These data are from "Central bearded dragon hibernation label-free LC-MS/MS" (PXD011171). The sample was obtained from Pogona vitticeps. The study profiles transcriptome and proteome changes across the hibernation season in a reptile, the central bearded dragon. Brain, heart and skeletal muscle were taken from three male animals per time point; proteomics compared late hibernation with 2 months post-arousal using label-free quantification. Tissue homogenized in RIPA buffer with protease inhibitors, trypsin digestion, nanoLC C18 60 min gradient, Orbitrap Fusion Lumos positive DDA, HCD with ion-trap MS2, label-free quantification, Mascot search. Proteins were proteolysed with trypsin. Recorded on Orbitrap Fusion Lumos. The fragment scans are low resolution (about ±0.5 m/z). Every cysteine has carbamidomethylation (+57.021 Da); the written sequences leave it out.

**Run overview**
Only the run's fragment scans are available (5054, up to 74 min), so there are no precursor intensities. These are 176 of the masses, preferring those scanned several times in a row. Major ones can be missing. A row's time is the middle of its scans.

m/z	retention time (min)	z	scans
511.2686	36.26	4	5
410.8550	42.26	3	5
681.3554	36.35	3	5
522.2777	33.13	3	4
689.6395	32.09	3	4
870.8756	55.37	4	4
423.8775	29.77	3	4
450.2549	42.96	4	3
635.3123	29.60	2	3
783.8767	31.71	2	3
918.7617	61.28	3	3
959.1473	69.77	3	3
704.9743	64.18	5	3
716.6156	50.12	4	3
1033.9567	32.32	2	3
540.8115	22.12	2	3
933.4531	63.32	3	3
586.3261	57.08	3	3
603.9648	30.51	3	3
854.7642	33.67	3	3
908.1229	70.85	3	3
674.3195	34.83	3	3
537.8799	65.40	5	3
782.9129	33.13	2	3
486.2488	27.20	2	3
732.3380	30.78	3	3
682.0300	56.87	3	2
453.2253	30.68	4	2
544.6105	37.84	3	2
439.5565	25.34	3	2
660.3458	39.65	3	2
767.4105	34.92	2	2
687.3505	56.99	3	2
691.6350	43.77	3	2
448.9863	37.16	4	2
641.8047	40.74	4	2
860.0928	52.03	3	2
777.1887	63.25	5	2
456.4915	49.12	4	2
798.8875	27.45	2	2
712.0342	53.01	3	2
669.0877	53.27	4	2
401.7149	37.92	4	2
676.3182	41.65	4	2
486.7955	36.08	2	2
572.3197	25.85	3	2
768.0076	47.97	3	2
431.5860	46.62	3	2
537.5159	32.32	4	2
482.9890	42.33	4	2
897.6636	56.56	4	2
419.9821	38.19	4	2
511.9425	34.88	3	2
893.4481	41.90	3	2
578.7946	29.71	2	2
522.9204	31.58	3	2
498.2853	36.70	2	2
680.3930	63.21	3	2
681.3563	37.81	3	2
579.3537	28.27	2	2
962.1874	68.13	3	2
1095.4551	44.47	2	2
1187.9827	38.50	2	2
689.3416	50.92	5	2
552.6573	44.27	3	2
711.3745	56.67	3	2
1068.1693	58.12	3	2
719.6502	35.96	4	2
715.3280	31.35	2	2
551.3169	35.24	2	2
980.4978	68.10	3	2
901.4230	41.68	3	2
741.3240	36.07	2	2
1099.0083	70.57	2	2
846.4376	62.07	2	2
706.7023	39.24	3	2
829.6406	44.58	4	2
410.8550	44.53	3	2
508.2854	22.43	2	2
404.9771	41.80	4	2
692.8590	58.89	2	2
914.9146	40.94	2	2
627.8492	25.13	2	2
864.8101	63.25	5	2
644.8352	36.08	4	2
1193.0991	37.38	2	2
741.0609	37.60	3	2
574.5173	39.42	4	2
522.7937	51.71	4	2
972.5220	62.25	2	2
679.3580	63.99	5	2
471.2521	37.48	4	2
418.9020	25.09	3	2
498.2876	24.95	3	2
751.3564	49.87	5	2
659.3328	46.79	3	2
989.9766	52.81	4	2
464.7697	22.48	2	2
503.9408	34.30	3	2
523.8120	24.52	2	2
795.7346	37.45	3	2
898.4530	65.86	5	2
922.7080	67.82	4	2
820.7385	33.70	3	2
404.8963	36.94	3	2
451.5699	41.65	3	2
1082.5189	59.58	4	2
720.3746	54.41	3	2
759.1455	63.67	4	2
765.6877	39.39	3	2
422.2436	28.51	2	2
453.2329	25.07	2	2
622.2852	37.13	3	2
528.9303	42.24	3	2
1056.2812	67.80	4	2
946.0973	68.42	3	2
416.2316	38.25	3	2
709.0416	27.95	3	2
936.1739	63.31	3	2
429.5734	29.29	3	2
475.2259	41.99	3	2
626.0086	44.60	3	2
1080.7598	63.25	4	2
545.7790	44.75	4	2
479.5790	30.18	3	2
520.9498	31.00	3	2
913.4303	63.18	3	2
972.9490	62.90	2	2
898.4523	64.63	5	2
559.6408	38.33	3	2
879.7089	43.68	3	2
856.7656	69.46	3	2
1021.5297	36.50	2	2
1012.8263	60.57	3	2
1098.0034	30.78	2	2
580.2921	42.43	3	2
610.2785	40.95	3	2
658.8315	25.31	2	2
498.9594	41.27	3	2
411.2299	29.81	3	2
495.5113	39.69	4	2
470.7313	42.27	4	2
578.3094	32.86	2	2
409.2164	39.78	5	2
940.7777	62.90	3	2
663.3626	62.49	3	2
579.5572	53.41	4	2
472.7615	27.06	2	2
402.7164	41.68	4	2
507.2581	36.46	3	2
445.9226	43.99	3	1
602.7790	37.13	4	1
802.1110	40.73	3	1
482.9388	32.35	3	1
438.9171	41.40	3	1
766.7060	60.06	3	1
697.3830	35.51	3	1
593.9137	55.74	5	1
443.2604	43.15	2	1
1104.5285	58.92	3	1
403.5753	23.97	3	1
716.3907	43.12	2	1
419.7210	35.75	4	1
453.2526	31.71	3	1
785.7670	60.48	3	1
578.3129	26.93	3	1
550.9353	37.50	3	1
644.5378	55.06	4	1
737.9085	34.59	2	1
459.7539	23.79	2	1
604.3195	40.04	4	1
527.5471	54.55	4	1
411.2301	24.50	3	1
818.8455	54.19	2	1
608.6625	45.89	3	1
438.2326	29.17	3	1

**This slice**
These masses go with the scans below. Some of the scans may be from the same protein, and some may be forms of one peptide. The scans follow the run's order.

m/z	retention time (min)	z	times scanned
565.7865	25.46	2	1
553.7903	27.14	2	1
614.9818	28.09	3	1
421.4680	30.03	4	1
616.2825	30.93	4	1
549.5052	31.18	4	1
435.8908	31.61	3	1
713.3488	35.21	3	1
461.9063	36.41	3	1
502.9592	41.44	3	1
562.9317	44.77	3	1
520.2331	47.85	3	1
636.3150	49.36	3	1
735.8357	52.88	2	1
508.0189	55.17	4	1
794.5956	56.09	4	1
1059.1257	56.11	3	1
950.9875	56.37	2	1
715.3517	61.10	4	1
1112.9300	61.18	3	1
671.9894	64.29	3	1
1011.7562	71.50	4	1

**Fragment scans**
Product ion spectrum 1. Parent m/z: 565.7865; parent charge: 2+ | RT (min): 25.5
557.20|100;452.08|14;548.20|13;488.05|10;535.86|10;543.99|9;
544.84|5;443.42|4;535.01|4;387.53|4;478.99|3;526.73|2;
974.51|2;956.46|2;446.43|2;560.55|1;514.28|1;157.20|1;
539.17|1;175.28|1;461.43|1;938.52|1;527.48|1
Marked peaks: no ion series assigned
Top candidate: unassigned

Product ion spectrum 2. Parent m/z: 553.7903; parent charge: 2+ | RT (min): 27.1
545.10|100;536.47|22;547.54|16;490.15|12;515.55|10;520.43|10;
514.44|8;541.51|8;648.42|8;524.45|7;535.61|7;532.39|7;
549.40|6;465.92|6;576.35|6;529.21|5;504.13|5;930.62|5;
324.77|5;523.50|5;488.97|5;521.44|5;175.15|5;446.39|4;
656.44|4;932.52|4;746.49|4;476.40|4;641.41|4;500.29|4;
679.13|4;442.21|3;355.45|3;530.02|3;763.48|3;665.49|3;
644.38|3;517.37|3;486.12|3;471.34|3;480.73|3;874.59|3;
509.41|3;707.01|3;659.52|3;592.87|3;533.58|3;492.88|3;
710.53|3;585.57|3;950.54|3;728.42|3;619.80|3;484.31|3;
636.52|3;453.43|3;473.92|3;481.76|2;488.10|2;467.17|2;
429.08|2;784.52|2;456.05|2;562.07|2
Marked peaks: no ion series assigned
Top candidate: no reliable match

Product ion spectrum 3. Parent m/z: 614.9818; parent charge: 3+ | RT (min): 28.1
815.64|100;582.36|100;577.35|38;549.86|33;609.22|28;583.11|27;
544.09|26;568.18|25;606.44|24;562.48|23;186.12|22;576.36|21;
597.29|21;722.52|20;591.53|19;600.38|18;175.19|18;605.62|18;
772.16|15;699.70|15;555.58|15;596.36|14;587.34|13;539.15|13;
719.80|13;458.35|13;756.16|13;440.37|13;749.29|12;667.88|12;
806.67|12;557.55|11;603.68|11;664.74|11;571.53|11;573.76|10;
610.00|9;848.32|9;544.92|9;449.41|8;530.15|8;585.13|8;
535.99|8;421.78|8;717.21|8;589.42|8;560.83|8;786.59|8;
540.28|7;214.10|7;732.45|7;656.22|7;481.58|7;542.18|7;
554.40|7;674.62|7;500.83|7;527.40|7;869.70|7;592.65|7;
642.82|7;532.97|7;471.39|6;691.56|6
Marked peaks:
| m/z | ion |
|---|---|
| 175.19 | y1 |
| 186.12 | a2 |
| 214.10 | b2 |
| 421.78 | y7++ |
| 471.39 | y4 |
| 577.35 | y15+++ |
| 582.36 | y5-H2O |
| 600.38 | y5 |
| 609.22 | parent-H2O+++ |
| 664.74 | y11++ |
| 722.52 | y12++ or b13++ |
| 772.16 | y13++ |
| 786.59 | b14++ |
| 815.64 | y14++ |
Top candidate: NVSVDQKDDNKEAKPR - almost certain, 99%
Protein: MAP/microtubule affinity-regulating kinase 3 (MARK3, A0A6J0UV88)

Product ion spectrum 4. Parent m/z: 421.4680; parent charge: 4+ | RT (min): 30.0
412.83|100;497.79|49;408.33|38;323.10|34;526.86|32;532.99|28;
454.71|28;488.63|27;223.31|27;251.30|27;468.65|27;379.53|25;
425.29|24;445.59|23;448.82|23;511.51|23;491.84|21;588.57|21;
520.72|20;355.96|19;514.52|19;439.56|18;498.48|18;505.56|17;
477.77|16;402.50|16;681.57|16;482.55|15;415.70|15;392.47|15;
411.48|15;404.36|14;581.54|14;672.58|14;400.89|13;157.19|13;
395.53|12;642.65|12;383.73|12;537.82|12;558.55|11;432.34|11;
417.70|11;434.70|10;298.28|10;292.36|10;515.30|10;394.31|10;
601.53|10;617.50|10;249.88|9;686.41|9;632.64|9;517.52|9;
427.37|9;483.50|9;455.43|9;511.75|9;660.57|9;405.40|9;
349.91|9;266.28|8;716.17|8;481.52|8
Marked peaks:
| m/z | ion |
|---|---|
| 323.10 | b5++ |
| 497.79 | b12+++ |
| 526.86 | b13+++ |
| 532.99 | b8++ |
| 581.54 | b9++ |
| 681.57 | b11++ |
Top candidate: HIKHKYEKPAEESS - almost certain, 98%
Protein: Complex III subunit 9 (UQCR10, A0A6J0UBC0)

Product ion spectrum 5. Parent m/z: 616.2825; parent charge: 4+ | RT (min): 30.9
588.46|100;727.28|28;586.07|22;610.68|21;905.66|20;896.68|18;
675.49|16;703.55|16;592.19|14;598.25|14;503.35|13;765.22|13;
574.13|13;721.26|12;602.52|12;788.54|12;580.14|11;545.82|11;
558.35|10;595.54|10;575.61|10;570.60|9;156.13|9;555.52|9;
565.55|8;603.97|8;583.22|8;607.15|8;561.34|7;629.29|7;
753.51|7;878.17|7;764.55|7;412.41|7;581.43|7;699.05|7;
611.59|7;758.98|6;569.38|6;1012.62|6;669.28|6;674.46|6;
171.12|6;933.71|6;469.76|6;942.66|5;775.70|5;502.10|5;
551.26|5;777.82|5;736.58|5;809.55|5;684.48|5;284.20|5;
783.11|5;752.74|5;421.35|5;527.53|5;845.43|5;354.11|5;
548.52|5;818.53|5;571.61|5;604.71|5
Marked peaks:
| m/z | ion |
|---|---|
| 156.13 | y1 |
| 171.12 | b2 |
| 421.35 | y3 |
| 558.35 | y4 |
| 561.34 | b6-H2O |
| 629.29 | y5 |
| 675.49 | y12-H2O++ or b19-H2O+++ |
| 684.48 | y12++ |
| 703.55 | y18+++ |
| 727.28 | y19+++ or b20+++ |
| 752.74 | y13++ |
| 788.54 | y21+++ |
| 809.55 | y14++ |
| 845.43 | b8 |
| 878.17 | y15++ |
| 942.66 | y16++ |
Top candidate: VAIASHEHIHQEGDDGHAHHQH - almost certain, 99%
Protein: Protein S100 (LOC110088456, A0A6J0V0G1)

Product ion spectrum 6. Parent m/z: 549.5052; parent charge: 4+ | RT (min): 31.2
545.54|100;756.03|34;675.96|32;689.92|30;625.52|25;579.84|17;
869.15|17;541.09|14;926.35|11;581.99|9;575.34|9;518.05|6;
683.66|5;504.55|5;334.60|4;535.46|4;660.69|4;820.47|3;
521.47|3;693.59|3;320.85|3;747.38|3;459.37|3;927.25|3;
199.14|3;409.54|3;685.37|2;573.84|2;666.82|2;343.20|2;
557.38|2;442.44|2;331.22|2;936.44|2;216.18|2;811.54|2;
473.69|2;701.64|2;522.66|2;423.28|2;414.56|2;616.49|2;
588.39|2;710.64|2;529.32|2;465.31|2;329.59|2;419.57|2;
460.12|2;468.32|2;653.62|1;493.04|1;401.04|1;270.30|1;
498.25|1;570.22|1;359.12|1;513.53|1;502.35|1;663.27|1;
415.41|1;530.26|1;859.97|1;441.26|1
Marked peaks: no ion series assigned
Top candidate: no reliable match

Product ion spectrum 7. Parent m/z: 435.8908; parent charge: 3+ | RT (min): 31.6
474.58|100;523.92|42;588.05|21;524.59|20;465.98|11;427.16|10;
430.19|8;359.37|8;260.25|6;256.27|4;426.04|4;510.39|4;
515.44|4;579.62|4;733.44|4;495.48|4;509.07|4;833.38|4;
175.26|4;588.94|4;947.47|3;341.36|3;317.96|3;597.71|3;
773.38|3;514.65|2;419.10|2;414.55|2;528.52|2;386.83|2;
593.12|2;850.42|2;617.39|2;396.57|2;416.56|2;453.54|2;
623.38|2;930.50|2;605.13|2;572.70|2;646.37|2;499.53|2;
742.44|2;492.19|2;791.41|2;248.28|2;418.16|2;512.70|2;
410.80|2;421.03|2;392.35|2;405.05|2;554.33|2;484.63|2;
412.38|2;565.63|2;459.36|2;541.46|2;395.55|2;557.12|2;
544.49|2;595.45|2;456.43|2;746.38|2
Marked peaks:
| m/z | ion |
|---|---|
| 175.26 | y1 |
| 260.25 | b2 |
| 317.96 | y5++ |
| 341.36 | b3-H2O |
| 359.37 | b3 |
| 426.04 | y7++ |
| 474.58 | y8++ |
| 523.92 | y9++ |
| 588.05 | y10++ |
| 850.42 | y7 |
| 947.47 | y8 |
Top candidate: MKVPSESSRER - almost certain, 99%
Protein: D-aminoacyl-tRNA deacylase (DTD1, A0A6J0TF95)

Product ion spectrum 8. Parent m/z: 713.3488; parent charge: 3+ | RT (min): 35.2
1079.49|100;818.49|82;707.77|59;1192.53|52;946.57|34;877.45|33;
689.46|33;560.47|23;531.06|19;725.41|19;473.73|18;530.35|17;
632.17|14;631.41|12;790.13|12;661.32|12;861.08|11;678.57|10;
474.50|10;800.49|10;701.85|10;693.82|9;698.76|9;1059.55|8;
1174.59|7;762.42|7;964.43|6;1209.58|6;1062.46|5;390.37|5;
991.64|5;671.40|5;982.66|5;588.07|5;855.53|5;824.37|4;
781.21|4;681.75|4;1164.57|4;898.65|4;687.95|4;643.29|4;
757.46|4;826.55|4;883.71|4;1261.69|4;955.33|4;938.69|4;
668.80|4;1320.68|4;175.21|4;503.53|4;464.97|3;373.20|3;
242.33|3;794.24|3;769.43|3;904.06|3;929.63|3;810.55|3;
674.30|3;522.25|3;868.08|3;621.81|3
Marked peaks:
| m/z | ion |
|---|---|
| 175.21 | y1 |
| 390.37 | y3 |
| 473.73 | b9-H2O++ or y8++ |
| 503.53 | y4 |
| 530.35 | y9++ |
| 560.47 | y5 or b5 |
| 631.41 | y11++ |
| 643.29 | b6-H2O |
| 661.32 | b6 |
| 671.40 | y6-H2O |
| 689.46 | y6 |
| 707.77 | parent-H2O+++ |
| 725.41 | b13++ |
| 762.42 | b7 |
| 790.13 | y14++ or b14++ |
| 800.49 | y7-H2O |
| 818.49 | y7 |
| 877.45 | b8 |
| 946.57 | y8 |
| 964.43 | b9 |
| 991.64 | y18++ |
| 1059.55 | y9 |
| 1062.46 | b10-NH3 |
| 1079.49 | b10 |
| 1192.53 | b11 |
| 1261.69 | y11 |
| 1320.68 | b12 |
Top candidate: RSQTSTTDSDLKEEGIQSR - almost certain, 99%
Protein: MAP/microtubule affinity-regulating kinase 3 (MARK3, A0A6J0UV88)

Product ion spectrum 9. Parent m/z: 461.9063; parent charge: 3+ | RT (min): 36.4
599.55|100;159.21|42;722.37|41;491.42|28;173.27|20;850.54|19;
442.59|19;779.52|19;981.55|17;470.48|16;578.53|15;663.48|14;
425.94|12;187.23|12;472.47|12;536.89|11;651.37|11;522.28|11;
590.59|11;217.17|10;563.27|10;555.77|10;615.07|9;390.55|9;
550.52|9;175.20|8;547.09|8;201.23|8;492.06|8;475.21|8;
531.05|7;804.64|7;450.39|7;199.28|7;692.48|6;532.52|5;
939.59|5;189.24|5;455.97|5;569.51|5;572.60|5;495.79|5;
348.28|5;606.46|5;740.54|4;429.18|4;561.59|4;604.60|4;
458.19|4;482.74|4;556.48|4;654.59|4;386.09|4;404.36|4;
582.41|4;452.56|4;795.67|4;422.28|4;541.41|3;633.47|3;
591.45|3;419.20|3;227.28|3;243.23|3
Marked peaks:
| m/z | ion |
|---|---|
| 159.21 | a2 |
| 175.20 | y1 |
| 187.23 | b2 |
| 390.55 | y6++ |
| 425.94 | y7++ |
| 450.39 | y3 |
| 491.42 | y8++ |
| 541.41 | b10++ |
| 547.09 | y9-H2O++ |
| 555.77 | y9++ |
| 578.53 | y4 |
| 590.59 | y10-H2O++ |
| 599.55 | y10++ |
| 779.52 | y6 |
| 850.54 | y7 |
| 981.55 | y8 |
Top candidate: SVSEMASNKFKR - almost certain, 99%
Protein: Phosphodiesterase (PDE4B, A0ABM5G897)

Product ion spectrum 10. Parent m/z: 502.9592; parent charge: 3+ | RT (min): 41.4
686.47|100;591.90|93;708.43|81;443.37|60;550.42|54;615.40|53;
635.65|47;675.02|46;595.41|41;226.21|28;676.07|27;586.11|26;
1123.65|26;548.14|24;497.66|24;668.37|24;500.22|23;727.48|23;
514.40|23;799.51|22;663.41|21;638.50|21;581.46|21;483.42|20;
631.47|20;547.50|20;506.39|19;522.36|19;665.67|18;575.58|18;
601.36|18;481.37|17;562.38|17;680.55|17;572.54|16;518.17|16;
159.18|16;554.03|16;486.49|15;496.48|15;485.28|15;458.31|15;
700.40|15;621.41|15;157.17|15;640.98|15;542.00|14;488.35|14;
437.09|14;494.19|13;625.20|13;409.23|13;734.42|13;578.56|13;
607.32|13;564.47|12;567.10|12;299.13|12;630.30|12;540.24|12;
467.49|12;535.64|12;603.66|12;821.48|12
Marked peaks:
| m/z | ion |
|---|---|
| 159.18 | b2 |
| 443.37 | y4 |
| 481.37 | b5 |
| 488.35 | b10-H2O++ |
| 514.40 | y5 |
| 562.38 | y11++ |
| 572.54 | b12-H2O++ |
| 581.46 | b12++ |
| 595.41 | b6 |
| 615.40 | y6 |
| 675.02 | y13++ |
| 686.47 | y7 |
| 708.43 | b7 |
| 799.51 | y8 |
| 821.48 | b8 |
| 1123.65 | y11 |
Top candidate: SAPKPNILATAPQAK - almost certain, 99%
Protein: Cytochrome b-c1 complex subunit 2, mitochondrial (UQCRC2, A0A6J0U360)

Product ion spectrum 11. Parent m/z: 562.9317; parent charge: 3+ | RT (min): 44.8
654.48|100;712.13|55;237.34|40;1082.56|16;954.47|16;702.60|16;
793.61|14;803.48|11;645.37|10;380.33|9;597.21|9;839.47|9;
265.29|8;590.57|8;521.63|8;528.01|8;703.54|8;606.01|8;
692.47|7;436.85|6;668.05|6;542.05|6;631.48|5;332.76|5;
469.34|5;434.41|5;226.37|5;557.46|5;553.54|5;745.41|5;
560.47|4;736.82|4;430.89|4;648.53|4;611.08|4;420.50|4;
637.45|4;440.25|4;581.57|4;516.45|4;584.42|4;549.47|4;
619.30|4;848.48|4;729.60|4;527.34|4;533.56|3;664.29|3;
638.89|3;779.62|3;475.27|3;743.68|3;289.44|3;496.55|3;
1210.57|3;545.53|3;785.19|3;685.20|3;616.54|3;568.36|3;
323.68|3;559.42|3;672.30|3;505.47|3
Marked peaks:
| m/z | ion |
|---|---|
| 237.34 | a2 |
| 265.29 | b2 |
| 380.33 | b3 |
| 420.50 | y6++ |
| 434.41 | y3 |
| 542.05 | y8++ |
| 597.21 | y9-H2O++ or y9-NH3++ |
| 606.01 | y9++ |
| 645.37 | y10-H2O++ |
| 654.48 | y10++ |
| 692.47 | y5 |
| 712.13 | y11++ |
| 793.61 | y12++ |
| 839.47 | y6 |
| 848.48 | b7 |
| 954.47 | y7 |
| 1082.56 | y8 |
| 1210.57 | y9 |
Top candidate: TYDPQKDFEEMRK - almost certain, 99%
Protein: Cytochrome c oxidase subunit 6C (COX6C, A0ABM5GCA5)

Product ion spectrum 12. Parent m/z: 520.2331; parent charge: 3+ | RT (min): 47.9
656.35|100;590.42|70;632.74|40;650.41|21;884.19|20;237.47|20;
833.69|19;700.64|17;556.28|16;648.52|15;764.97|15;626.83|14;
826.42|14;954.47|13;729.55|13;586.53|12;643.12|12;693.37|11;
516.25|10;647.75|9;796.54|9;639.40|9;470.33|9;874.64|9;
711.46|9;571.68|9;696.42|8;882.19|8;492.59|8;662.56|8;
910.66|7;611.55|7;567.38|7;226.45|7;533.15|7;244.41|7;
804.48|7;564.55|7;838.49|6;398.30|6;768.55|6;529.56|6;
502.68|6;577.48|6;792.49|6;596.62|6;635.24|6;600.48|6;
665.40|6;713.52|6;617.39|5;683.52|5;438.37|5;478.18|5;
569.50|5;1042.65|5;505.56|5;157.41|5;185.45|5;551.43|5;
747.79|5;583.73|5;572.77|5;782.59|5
Relative to scan 11, this peptide measures about 128.10 Da lighter. Shifted by that mass, divided by the ion's charge: that scan's y6 to 711.46 (y5 here), y7 to 826.42 (y6 here), y8 to 954.47 (y7 here), y10++ to 590.42 (y9++ here), y11++ to 647.75 (y10++ here).
Marked peaks:
| m/z | ion |
|---|---|
| 590.42 | y9++ |
| 647.75 | y10++ |
| 711.46 | y5 |
| 729.55 | y11++ |
| 826.42 | y6 |
| 954.47 | y7 |
Top candidate: TYDPQKDFEEMR - almost certain, 99%
Protein: Cytochrome c oxidase subunit 6C (COX6C, A0ABM5GCA5)

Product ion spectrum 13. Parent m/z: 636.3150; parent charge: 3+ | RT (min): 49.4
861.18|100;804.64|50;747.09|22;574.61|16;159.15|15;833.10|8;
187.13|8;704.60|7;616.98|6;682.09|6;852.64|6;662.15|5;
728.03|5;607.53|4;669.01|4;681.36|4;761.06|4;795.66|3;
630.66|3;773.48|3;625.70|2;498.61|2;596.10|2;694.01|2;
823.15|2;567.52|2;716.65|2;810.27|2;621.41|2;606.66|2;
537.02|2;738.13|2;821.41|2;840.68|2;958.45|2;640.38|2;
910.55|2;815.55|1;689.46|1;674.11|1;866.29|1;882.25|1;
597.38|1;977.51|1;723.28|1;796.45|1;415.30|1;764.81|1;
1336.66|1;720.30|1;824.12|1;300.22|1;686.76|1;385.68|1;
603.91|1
Marked peaks:
| m/z | ion |
|---|---|
| 159.15 | a2 |
| 187.13 | b2 |
| 567.52 | y9++ |
| 574.61 | y14+++ |
| 607.53 | y15+++ |
| 616.98 | y10++ |
| 630.66 | parent-H2O+++ |
| 681.36 | y11++ |
| 747.09 | y12++ |
| 804.64 | y13++ |
| 861.18 | y14++ |
| 977.51 | y8 |
Top candidate: SVLDMEVRKCISCGPR - almost certain, 99%
Protein: Oxytocin-neurophysin 1 (OXT, A0A6J0VFB6)

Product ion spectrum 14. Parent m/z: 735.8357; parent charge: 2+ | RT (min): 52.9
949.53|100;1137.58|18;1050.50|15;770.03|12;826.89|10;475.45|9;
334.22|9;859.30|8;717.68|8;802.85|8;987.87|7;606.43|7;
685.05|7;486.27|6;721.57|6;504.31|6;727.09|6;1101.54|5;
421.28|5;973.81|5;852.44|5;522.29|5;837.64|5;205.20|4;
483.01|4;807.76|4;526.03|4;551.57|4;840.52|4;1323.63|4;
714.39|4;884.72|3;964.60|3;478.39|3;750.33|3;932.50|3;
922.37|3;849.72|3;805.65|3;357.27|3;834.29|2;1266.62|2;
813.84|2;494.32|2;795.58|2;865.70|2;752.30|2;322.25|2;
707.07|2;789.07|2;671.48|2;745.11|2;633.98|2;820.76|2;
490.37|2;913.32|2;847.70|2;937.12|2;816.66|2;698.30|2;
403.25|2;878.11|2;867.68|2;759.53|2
Marked peaks:
| m/z | ion |
|---|---|
| 205.20 | b2 |
| 322.25 | y2 |
| 334.22 | b3 |
| 475.45 | y8++ |
| 478.39 | y4 |
| 494.32 | a5 |
| 504.31 | b5-H2O |
| 522.29 | b5 |
| 606.43 | y5 |
| 633.98 | y11++ |
| 721.57 | y6 |
| 727.09 | parent-H2O++ |
| 750.33 | b7 |
| 852.44 | y7 |
| 932.50 | y8-NH3 |
| 949.53 | y8 |
| 1050.50 | b10 or y9 |
| 1137.58 | y10 |
| 1266.62 | y11 |
| 1323.63 | y12 |
Top candidate: FGESTPMDQGVFR - almost certain, 99%
Protein: Semaphorin-7A-like isoform X1 (LOC110081495, A0A6J0U1X4)

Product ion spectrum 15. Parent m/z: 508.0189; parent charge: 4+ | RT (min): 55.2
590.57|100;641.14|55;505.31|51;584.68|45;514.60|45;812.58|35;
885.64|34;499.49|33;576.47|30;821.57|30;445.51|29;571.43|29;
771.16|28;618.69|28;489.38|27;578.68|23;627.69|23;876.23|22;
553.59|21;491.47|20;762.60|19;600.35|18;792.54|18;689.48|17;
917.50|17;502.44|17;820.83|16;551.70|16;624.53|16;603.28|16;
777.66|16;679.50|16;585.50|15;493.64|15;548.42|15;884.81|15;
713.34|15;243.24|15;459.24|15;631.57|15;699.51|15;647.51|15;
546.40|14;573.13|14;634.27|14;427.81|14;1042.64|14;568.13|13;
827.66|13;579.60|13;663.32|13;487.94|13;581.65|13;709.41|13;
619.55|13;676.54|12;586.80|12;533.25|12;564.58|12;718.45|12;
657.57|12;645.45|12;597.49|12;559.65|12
Marked peaks:
| m/z | ion |
|---|---|
| 489.38 | y4 or b5 |
| 514.60 | y13+++ or b14+++ |
| 590.57 | b11++ or b16+++ |
| 641.14 | b12++ |
| 645.45 | b6 |
| 689.48 | b13++ |
| 771.16 | y13++ or b14++ |
| 827.66 | b15++ |
| 1042.64 | b10 |
Top candidate: KSMAARGNLIHTPYLDEL - highly likely, 95%
Protein: Cytochrome b-c1 complex subunit 2, mitochondrial (UQCRC2, A0A6J0U360)

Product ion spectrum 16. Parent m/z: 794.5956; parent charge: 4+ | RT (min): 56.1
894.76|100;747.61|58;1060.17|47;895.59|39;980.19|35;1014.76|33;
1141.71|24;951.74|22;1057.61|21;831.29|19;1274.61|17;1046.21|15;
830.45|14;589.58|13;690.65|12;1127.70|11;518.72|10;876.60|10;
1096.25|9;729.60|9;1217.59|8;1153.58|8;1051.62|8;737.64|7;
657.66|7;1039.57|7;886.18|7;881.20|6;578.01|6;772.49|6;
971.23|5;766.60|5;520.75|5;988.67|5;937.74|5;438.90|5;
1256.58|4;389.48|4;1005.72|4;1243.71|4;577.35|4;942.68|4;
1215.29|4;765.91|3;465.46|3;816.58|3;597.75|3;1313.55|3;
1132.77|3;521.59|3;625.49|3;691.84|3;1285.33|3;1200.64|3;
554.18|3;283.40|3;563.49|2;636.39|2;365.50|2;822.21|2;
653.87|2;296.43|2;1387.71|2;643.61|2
Marked peaks:
| m/z | ion |
|---|---|
| 389.48 | y3 |
| 465.46 | b4 |
| 518.72 | y4 |
| 589.58 | y5 |
| 625.49 | b5 |
| 657.66 | b11++ |
| 690.65 | y6 |
| 691.84 | y6 isotope |
| 729.60 | y7-H2O |
| 737.64 | b12++ |
| 747.61 | y7 |
| 765.91 | b13++ |
| 772.49 | b6 |
| 830.45 | b14++ |
| 876.60 | y8-H2O |
| 894.76 | y8 |
| 895.59 | y8 isotope |
| 951.74 | b16++ |
| 980.19 | b17++ |
| 1057.61 | y9 |
| 1060.17 | b18++ |
| 1141.71 | b19++ |
| 1153.58 | b10 |
| 1215.29 | b20++ |
| 1217.59 | y10 |
| 1243.71 | b21++ |
| 1274.61 | y11 |
| 1313.55 | b11 |
| 1387.71 | y12 |
Top candidate: NRGHCFGPNICCGEELGCYFGTAETLR - almost certain, 98%
Protein: Oxytocin-neurophysin 1 (OXT, A0A6J0VFB6)

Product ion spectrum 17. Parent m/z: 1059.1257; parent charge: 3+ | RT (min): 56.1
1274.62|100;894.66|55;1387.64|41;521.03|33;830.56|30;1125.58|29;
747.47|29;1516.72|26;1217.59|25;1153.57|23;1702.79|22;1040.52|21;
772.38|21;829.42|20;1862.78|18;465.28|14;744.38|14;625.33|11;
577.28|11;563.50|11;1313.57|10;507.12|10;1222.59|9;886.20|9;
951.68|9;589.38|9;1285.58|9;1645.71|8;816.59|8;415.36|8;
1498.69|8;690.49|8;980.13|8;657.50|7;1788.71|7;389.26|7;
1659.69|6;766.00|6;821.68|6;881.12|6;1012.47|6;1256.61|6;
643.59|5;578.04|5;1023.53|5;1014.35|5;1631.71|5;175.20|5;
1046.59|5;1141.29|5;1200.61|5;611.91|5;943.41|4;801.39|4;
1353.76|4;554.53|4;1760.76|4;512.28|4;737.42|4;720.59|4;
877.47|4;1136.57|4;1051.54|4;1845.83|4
The same neutral mass as scan 16, at another charge and at about the same time. The peaks in common include scan 16's b17++, y3, y5, y6, y7, y10, y11 and y12.
Marked peaks:
| m/z | ion |
|---|---|
| 175.20 | y1 |
| 389.26 | y3 |
| 415.36 | b7++ |
| 465.28 | b4 |
| 521.03 | b9++ |
| 577.28 | b10++ |
| 589.38 | y5 |
| 625.33 | b5 |
| 657.50 | b11++ |
| 690.49 | y6 |
| 737.42 | b12++ |
| 744.38 | a6 |
| 747.47 | y7 |
| 766.00 | b13++ |
| 772.38 | b6 |
| 801.39 | a7 |
| 829.42 | b7 |
| 830.56 | b14++ |
| 877.47 | y8-NH3 |
| 886.20 | b15-H2O++ or b15-NH3++ |
| 894.66 | y8 or b15++ |
| 951.68 | b16++ |
| 980.13 | b17++ |
| 1023.53 | b9-NH3 |
| 1040.52 | b9 |
| 1125.58 | y19++ or a10 |
| 1136.57 | b10-NH3 |
| 1153.57 | b10 |
| 1200.61 | y10-NH3 |
| 1217.59 | y10 |
| 1256.61 | y11-H2O |
| 1274.62 | y11 |
| 1313.57 | b11 |
| 1387.64 | y12 |
| 1498.69 | y13-H2O |
| 1516.72 | y13 |
| 1645.71 | y14 |
| 1659.69 | b14 |
| 1702.79 | y15 |
| 1788.71 | b15 |
| 1845.83 | y16-NH3 |
| 1862.78 | y16 |
Top candidate: NRGHCFGPNICCGEELGCYFGTAETLR - almost certain, 99%
Protein: Oxytocin-neurophysin 1 (OXT, A0A6J0VFB6)

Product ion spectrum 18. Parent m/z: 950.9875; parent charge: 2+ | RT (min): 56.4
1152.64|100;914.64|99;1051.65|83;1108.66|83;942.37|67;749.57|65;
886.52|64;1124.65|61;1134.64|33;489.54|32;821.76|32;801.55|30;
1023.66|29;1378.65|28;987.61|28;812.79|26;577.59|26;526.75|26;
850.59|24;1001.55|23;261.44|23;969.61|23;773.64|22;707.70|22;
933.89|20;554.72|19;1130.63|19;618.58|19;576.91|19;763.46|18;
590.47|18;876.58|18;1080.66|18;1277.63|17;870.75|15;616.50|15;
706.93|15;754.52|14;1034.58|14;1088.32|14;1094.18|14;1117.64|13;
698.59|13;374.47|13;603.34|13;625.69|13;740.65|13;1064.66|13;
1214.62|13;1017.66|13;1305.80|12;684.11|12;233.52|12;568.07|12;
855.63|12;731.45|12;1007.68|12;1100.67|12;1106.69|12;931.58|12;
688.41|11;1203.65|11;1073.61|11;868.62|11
Marked peaks:
| m/z | ion |
|---|---|
| 489.54 | y4 |
| 688.41 | b7 |
| 731.45 | y6-H2O |
| 749.57 | y6 |
| 801.55 | b8 |
| 850.59 | y7 |
| 914.64 | b9 |
| 942.37 | parent-H2O++ |
| 969.61 | y8-H2O |
| 987.61 | y8 |
| 1023.66 | a10 |
| 1034.58 | b10-NH3 |
| 1051.65 | b10 |
| 1100.67 | y9 |
| 1134.64 | b11-H2O |
| 1152.64 | b11 |
Top candidate: SMAARGNLIHTPYLDEL - almost certain, 99%
Protein: Cytochrome b-c1 complex subunit 2, mitochondrial (UQCRC2, A0A6J0U360)

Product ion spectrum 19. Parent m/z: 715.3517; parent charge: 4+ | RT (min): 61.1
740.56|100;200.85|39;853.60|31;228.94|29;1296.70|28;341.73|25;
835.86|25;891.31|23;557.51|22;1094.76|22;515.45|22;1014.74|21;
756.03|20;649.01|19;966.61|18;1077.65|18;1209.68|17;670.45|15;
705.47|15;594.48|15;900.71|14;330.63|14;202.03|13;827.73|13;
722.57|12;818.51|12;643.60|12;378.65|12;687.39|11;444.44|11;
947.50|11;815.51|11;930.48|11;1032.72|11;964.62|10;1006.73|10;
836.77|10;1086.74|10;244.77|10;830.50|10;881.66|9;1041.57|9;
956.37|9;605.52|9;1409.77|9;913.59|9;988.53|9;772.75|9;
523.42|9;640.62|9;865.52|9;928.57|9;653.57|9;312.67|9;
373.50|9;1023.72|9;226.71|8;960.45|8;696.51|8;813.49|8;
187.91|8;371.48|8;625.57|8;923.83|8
Marked peaks:
| m/z | ion |
|---|---|
| 515.45 | y4 |
| 557.51 | b5 |
| 605.52 | y10++ |
| 643.60 | y5 or y16+++ |
| 649.01 | y11++ |
| 670.45 | b6 |
| 705.47 | y12++ |
| 722.57 | y6-H2O |
| 740.56 | y6 |
| 756.03 | y13++ |
| 813.49 | b7-NH3 |
| 830.50 | b7 |
| 853.60 | y7 |
| 913.59 | b8-H2O |
| 964.62 | y16++ |
| 966.61 | y8 |
| 1077.65 | y9-NH3 |
| 1094.76 | y9 |
| 1209.68 | y10 |
| 1296.70 | y11 |
| 1409.77 | y12 |
Top candidate: NLITDICTEQCTLSDQLLPKHCAK - almost certain, 99%
Protein: Nck-associated protein 1 (NCKAP1, A0ABM5EVP0)

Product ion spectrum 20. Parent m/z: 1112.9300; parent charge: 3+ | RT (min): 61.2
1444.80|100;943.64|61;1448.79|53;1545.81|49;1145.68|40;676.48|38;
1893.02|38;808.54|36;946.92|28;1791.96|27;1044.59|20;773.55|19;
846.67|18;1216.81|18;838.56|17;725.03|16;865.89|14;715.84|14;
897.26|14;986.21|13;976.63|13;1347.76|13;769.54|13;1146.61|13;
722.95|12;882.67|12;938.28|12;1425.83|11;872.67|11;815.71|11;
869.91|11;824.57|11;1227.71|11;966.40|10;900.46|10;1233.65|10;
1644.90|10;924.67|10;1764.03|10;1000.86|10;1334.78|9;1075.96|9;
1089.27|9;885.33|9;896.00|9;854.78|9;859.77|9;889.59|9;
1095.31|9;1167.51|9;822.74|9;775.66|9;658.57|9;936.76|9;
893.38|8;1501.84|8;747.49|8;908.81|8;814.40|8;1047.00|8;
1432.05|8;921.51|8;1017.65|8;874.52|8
Marked peaks:
| m/z | ion |
|---|---|
| 676.48 | y6 |
| 722.95 | y14++ |
| 725.03 | b15++ |
| 773.55 | b16++ or y15++ |
| 808.54 | b8 |
| 943.64 | y9 |
| 946.92 | b19++ |
| 976.63 | b10 |
| 1044.59 | y10 |
| 1145.68 | y11 |
| 1216.81 | y12 or y24++ |
| 1233.65 | b13 |
| 1334.78 | b14 |
| 1347.76 | y13 |
| 1444.80 | y14 |
| 1448.79 | b15 |
| 1545.81 | y15 or b16 |
| 1644.90 | y16 |
| 1791.96 | y17 or b18 |
| 1893.02 | b19 |
Top candidate: AGQRPLGQPAGISTNPFVTPMATTPAVPFTLAK - almost certain, 99%
Protein: Arf-GAP domain and FG repeat-containing protein 2 isoform X1 (AGFG2, A0ABM5EJP2)

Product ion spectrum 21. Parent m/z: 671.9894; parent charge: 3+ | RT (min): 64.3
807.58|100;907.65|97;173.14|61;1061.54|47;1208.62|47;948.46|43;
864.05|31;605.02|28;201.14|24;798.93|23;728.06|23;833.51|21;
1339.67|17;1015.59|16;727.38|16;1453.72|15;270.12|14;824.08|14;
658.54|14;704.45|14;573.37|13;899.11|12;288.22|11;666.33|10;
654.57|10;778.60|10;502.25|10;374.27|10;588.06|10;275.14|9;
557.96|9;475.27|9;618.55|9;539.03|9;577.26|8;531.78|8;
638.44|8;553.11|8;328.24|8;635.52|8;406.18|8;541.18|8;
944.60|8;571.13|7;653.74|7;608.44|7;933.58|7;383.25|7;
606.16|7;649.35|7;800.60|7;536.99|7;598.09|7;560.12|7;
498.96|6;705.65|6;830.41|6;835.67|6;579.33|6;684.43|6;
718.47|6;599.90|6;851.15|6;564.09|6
Marked peaks:
| m/z | ion |
|---|---|
| 173.14 | a2 |
| 201.14 | b2 |
| 270.12 | b3-H2O |
| 288.22 | b3 |
| 374.27 | y3 |
| 383.25 | b4-H2O |
| 502.25 | y4 |
| 573.37 | y5 |
| 605.02 | y10++ |
| 666.33 | parent-H2O+++ |
| 704.45 | y6 |
| 718.47 | y12-H2O++ |
| 727.38 | y12++ |
| 807.58 | y13++ |
| 833.51 | y7 |
| 864.05 | y14++ |
| 907.65 | y15++ |
| 948.46 | y8 |
| 1061.54 | y9 |
| 1208.62 | y10 |
| 1339.67 | y11 |
| 1453.72 | y12 |
Top candidate: SLSLCNMFLDEMAKQAR - almost certain, 99%
Protein: Nck-associated protein 1 (NCKAP1, A0ABM5EVP0)

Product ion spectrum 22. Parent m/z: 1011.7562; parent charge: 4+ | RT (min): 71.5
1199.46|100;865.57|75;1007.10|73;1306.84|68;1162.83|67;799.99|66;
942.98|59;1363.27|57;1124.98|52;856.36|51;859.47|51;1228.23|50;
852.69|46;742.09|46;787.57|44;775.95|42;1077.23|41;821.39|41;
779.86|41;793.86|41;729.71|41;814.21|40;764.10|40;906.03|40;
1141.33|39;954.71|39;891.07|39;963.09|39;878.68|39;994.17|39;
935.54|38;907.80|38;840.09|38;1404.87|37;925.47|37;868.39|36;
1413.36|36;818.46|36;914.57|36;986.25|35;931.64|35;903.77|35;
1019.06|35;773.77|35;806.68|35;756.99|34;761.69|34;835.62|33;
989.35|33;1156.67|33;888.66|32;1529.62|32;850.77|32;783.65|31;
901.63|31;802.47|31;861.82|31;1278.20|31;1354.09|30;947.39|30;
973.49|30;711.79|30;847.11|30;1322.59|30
Marked peaks: no ion series assigned
Top candidate: unassigned

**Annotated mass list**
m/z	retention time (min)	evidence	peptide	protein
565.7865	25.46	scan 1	unknown	-
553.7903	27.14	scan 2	unknown	-
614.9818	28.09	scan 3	NVSVDQKDDNKEAKPR	MARK3
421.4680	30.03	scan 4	HIKHKYEKPAEESS	UQCR10
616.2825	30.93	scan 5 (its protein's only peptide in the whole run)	VAIASHEHIHQEGDDGHAHHQH	Protein S100 (A0A6J0V0G1) (rests on one peptide)
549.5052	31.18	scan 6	unknown	-
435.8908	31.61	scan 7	MKVPSESSRER	DTD1
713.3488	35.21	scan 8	RSQTSTTDSDLKEEGIQSR	MARK3
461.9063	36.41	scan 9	SVSEMASNKFKR	PDE4B
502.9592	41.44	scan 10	SAPKPNILATAPQAK	UQCRC2
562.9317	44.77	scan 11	TYDPQKDFEEMRK	COX6C
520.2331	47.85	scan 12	TYDPQKDFEEMR	COX6C
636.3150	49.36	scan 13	SVLDMEVRKCISCGPR	OXT
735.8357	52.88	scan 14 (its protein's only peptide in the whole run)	FGESTPMDQGVFR	Semaphorin-7A-like isoform X1 (A0A6J0U1X4) (rests on one peptide)
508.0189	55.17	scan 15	KSMAARGNLIHTPYLDEL	UQCRC2
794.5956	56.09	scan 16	NRGHCFGPNICCGEELGCYFGTAETLR	OXT
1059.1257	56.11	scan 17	NRGHCFGPNICCGEELGCYFGTAETLR	OXT
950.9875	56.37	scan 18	SMAARGNLIHTPYLDEL	UQCRC2
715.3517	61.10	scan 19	NLITDICTEQCTLSDQLLPKHCAK	NCKAP1
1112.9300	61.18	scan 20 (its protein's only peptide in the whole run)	AGQRPLGQPAGISTNPFVTPMATTPAVPFTLAK	AGFG2 (rests on one peptide)
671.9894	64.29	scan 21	SLSLCNMFLDEMAKQAR	NCKAP1
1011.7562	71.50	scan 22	unknown	-

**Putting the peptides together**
- Scans 3 and 8: 2 peptides of MAP/microtubule affinity-regulating kinase 3 (MARK3, A0A6J0UV88). These scans cover residues 450-468 and 655-670 of its 767 residues.
- Scans 10, 15 and 18: 3 peptides of Cytochrome b-c1 complex subunit 2, mitochondrial (UQCRC2, A0A6J0U360). These scans cover residues 20-34 and 440-457 of its 457 residues.
- Scans 11 and 12: 2 peptides of Cytochrome c oxidase subunit 6C (COX6C, A0ABM5GCA5). These scans cover residues 54-66 of its 77 residues.
- Scans 13, 16 and 17: 2 peptides of Oxytocin-neurophysin 1 (OXT, A0A6J0VFB6). These scans cover residues 32-74 of its 120 residues.
- Scans 19 and 21: 2 peptides of Nck-associated protein 1 (NCKAP1, A0ABM5EVP0). These scans cover residues 601-641 of its 1145 residues.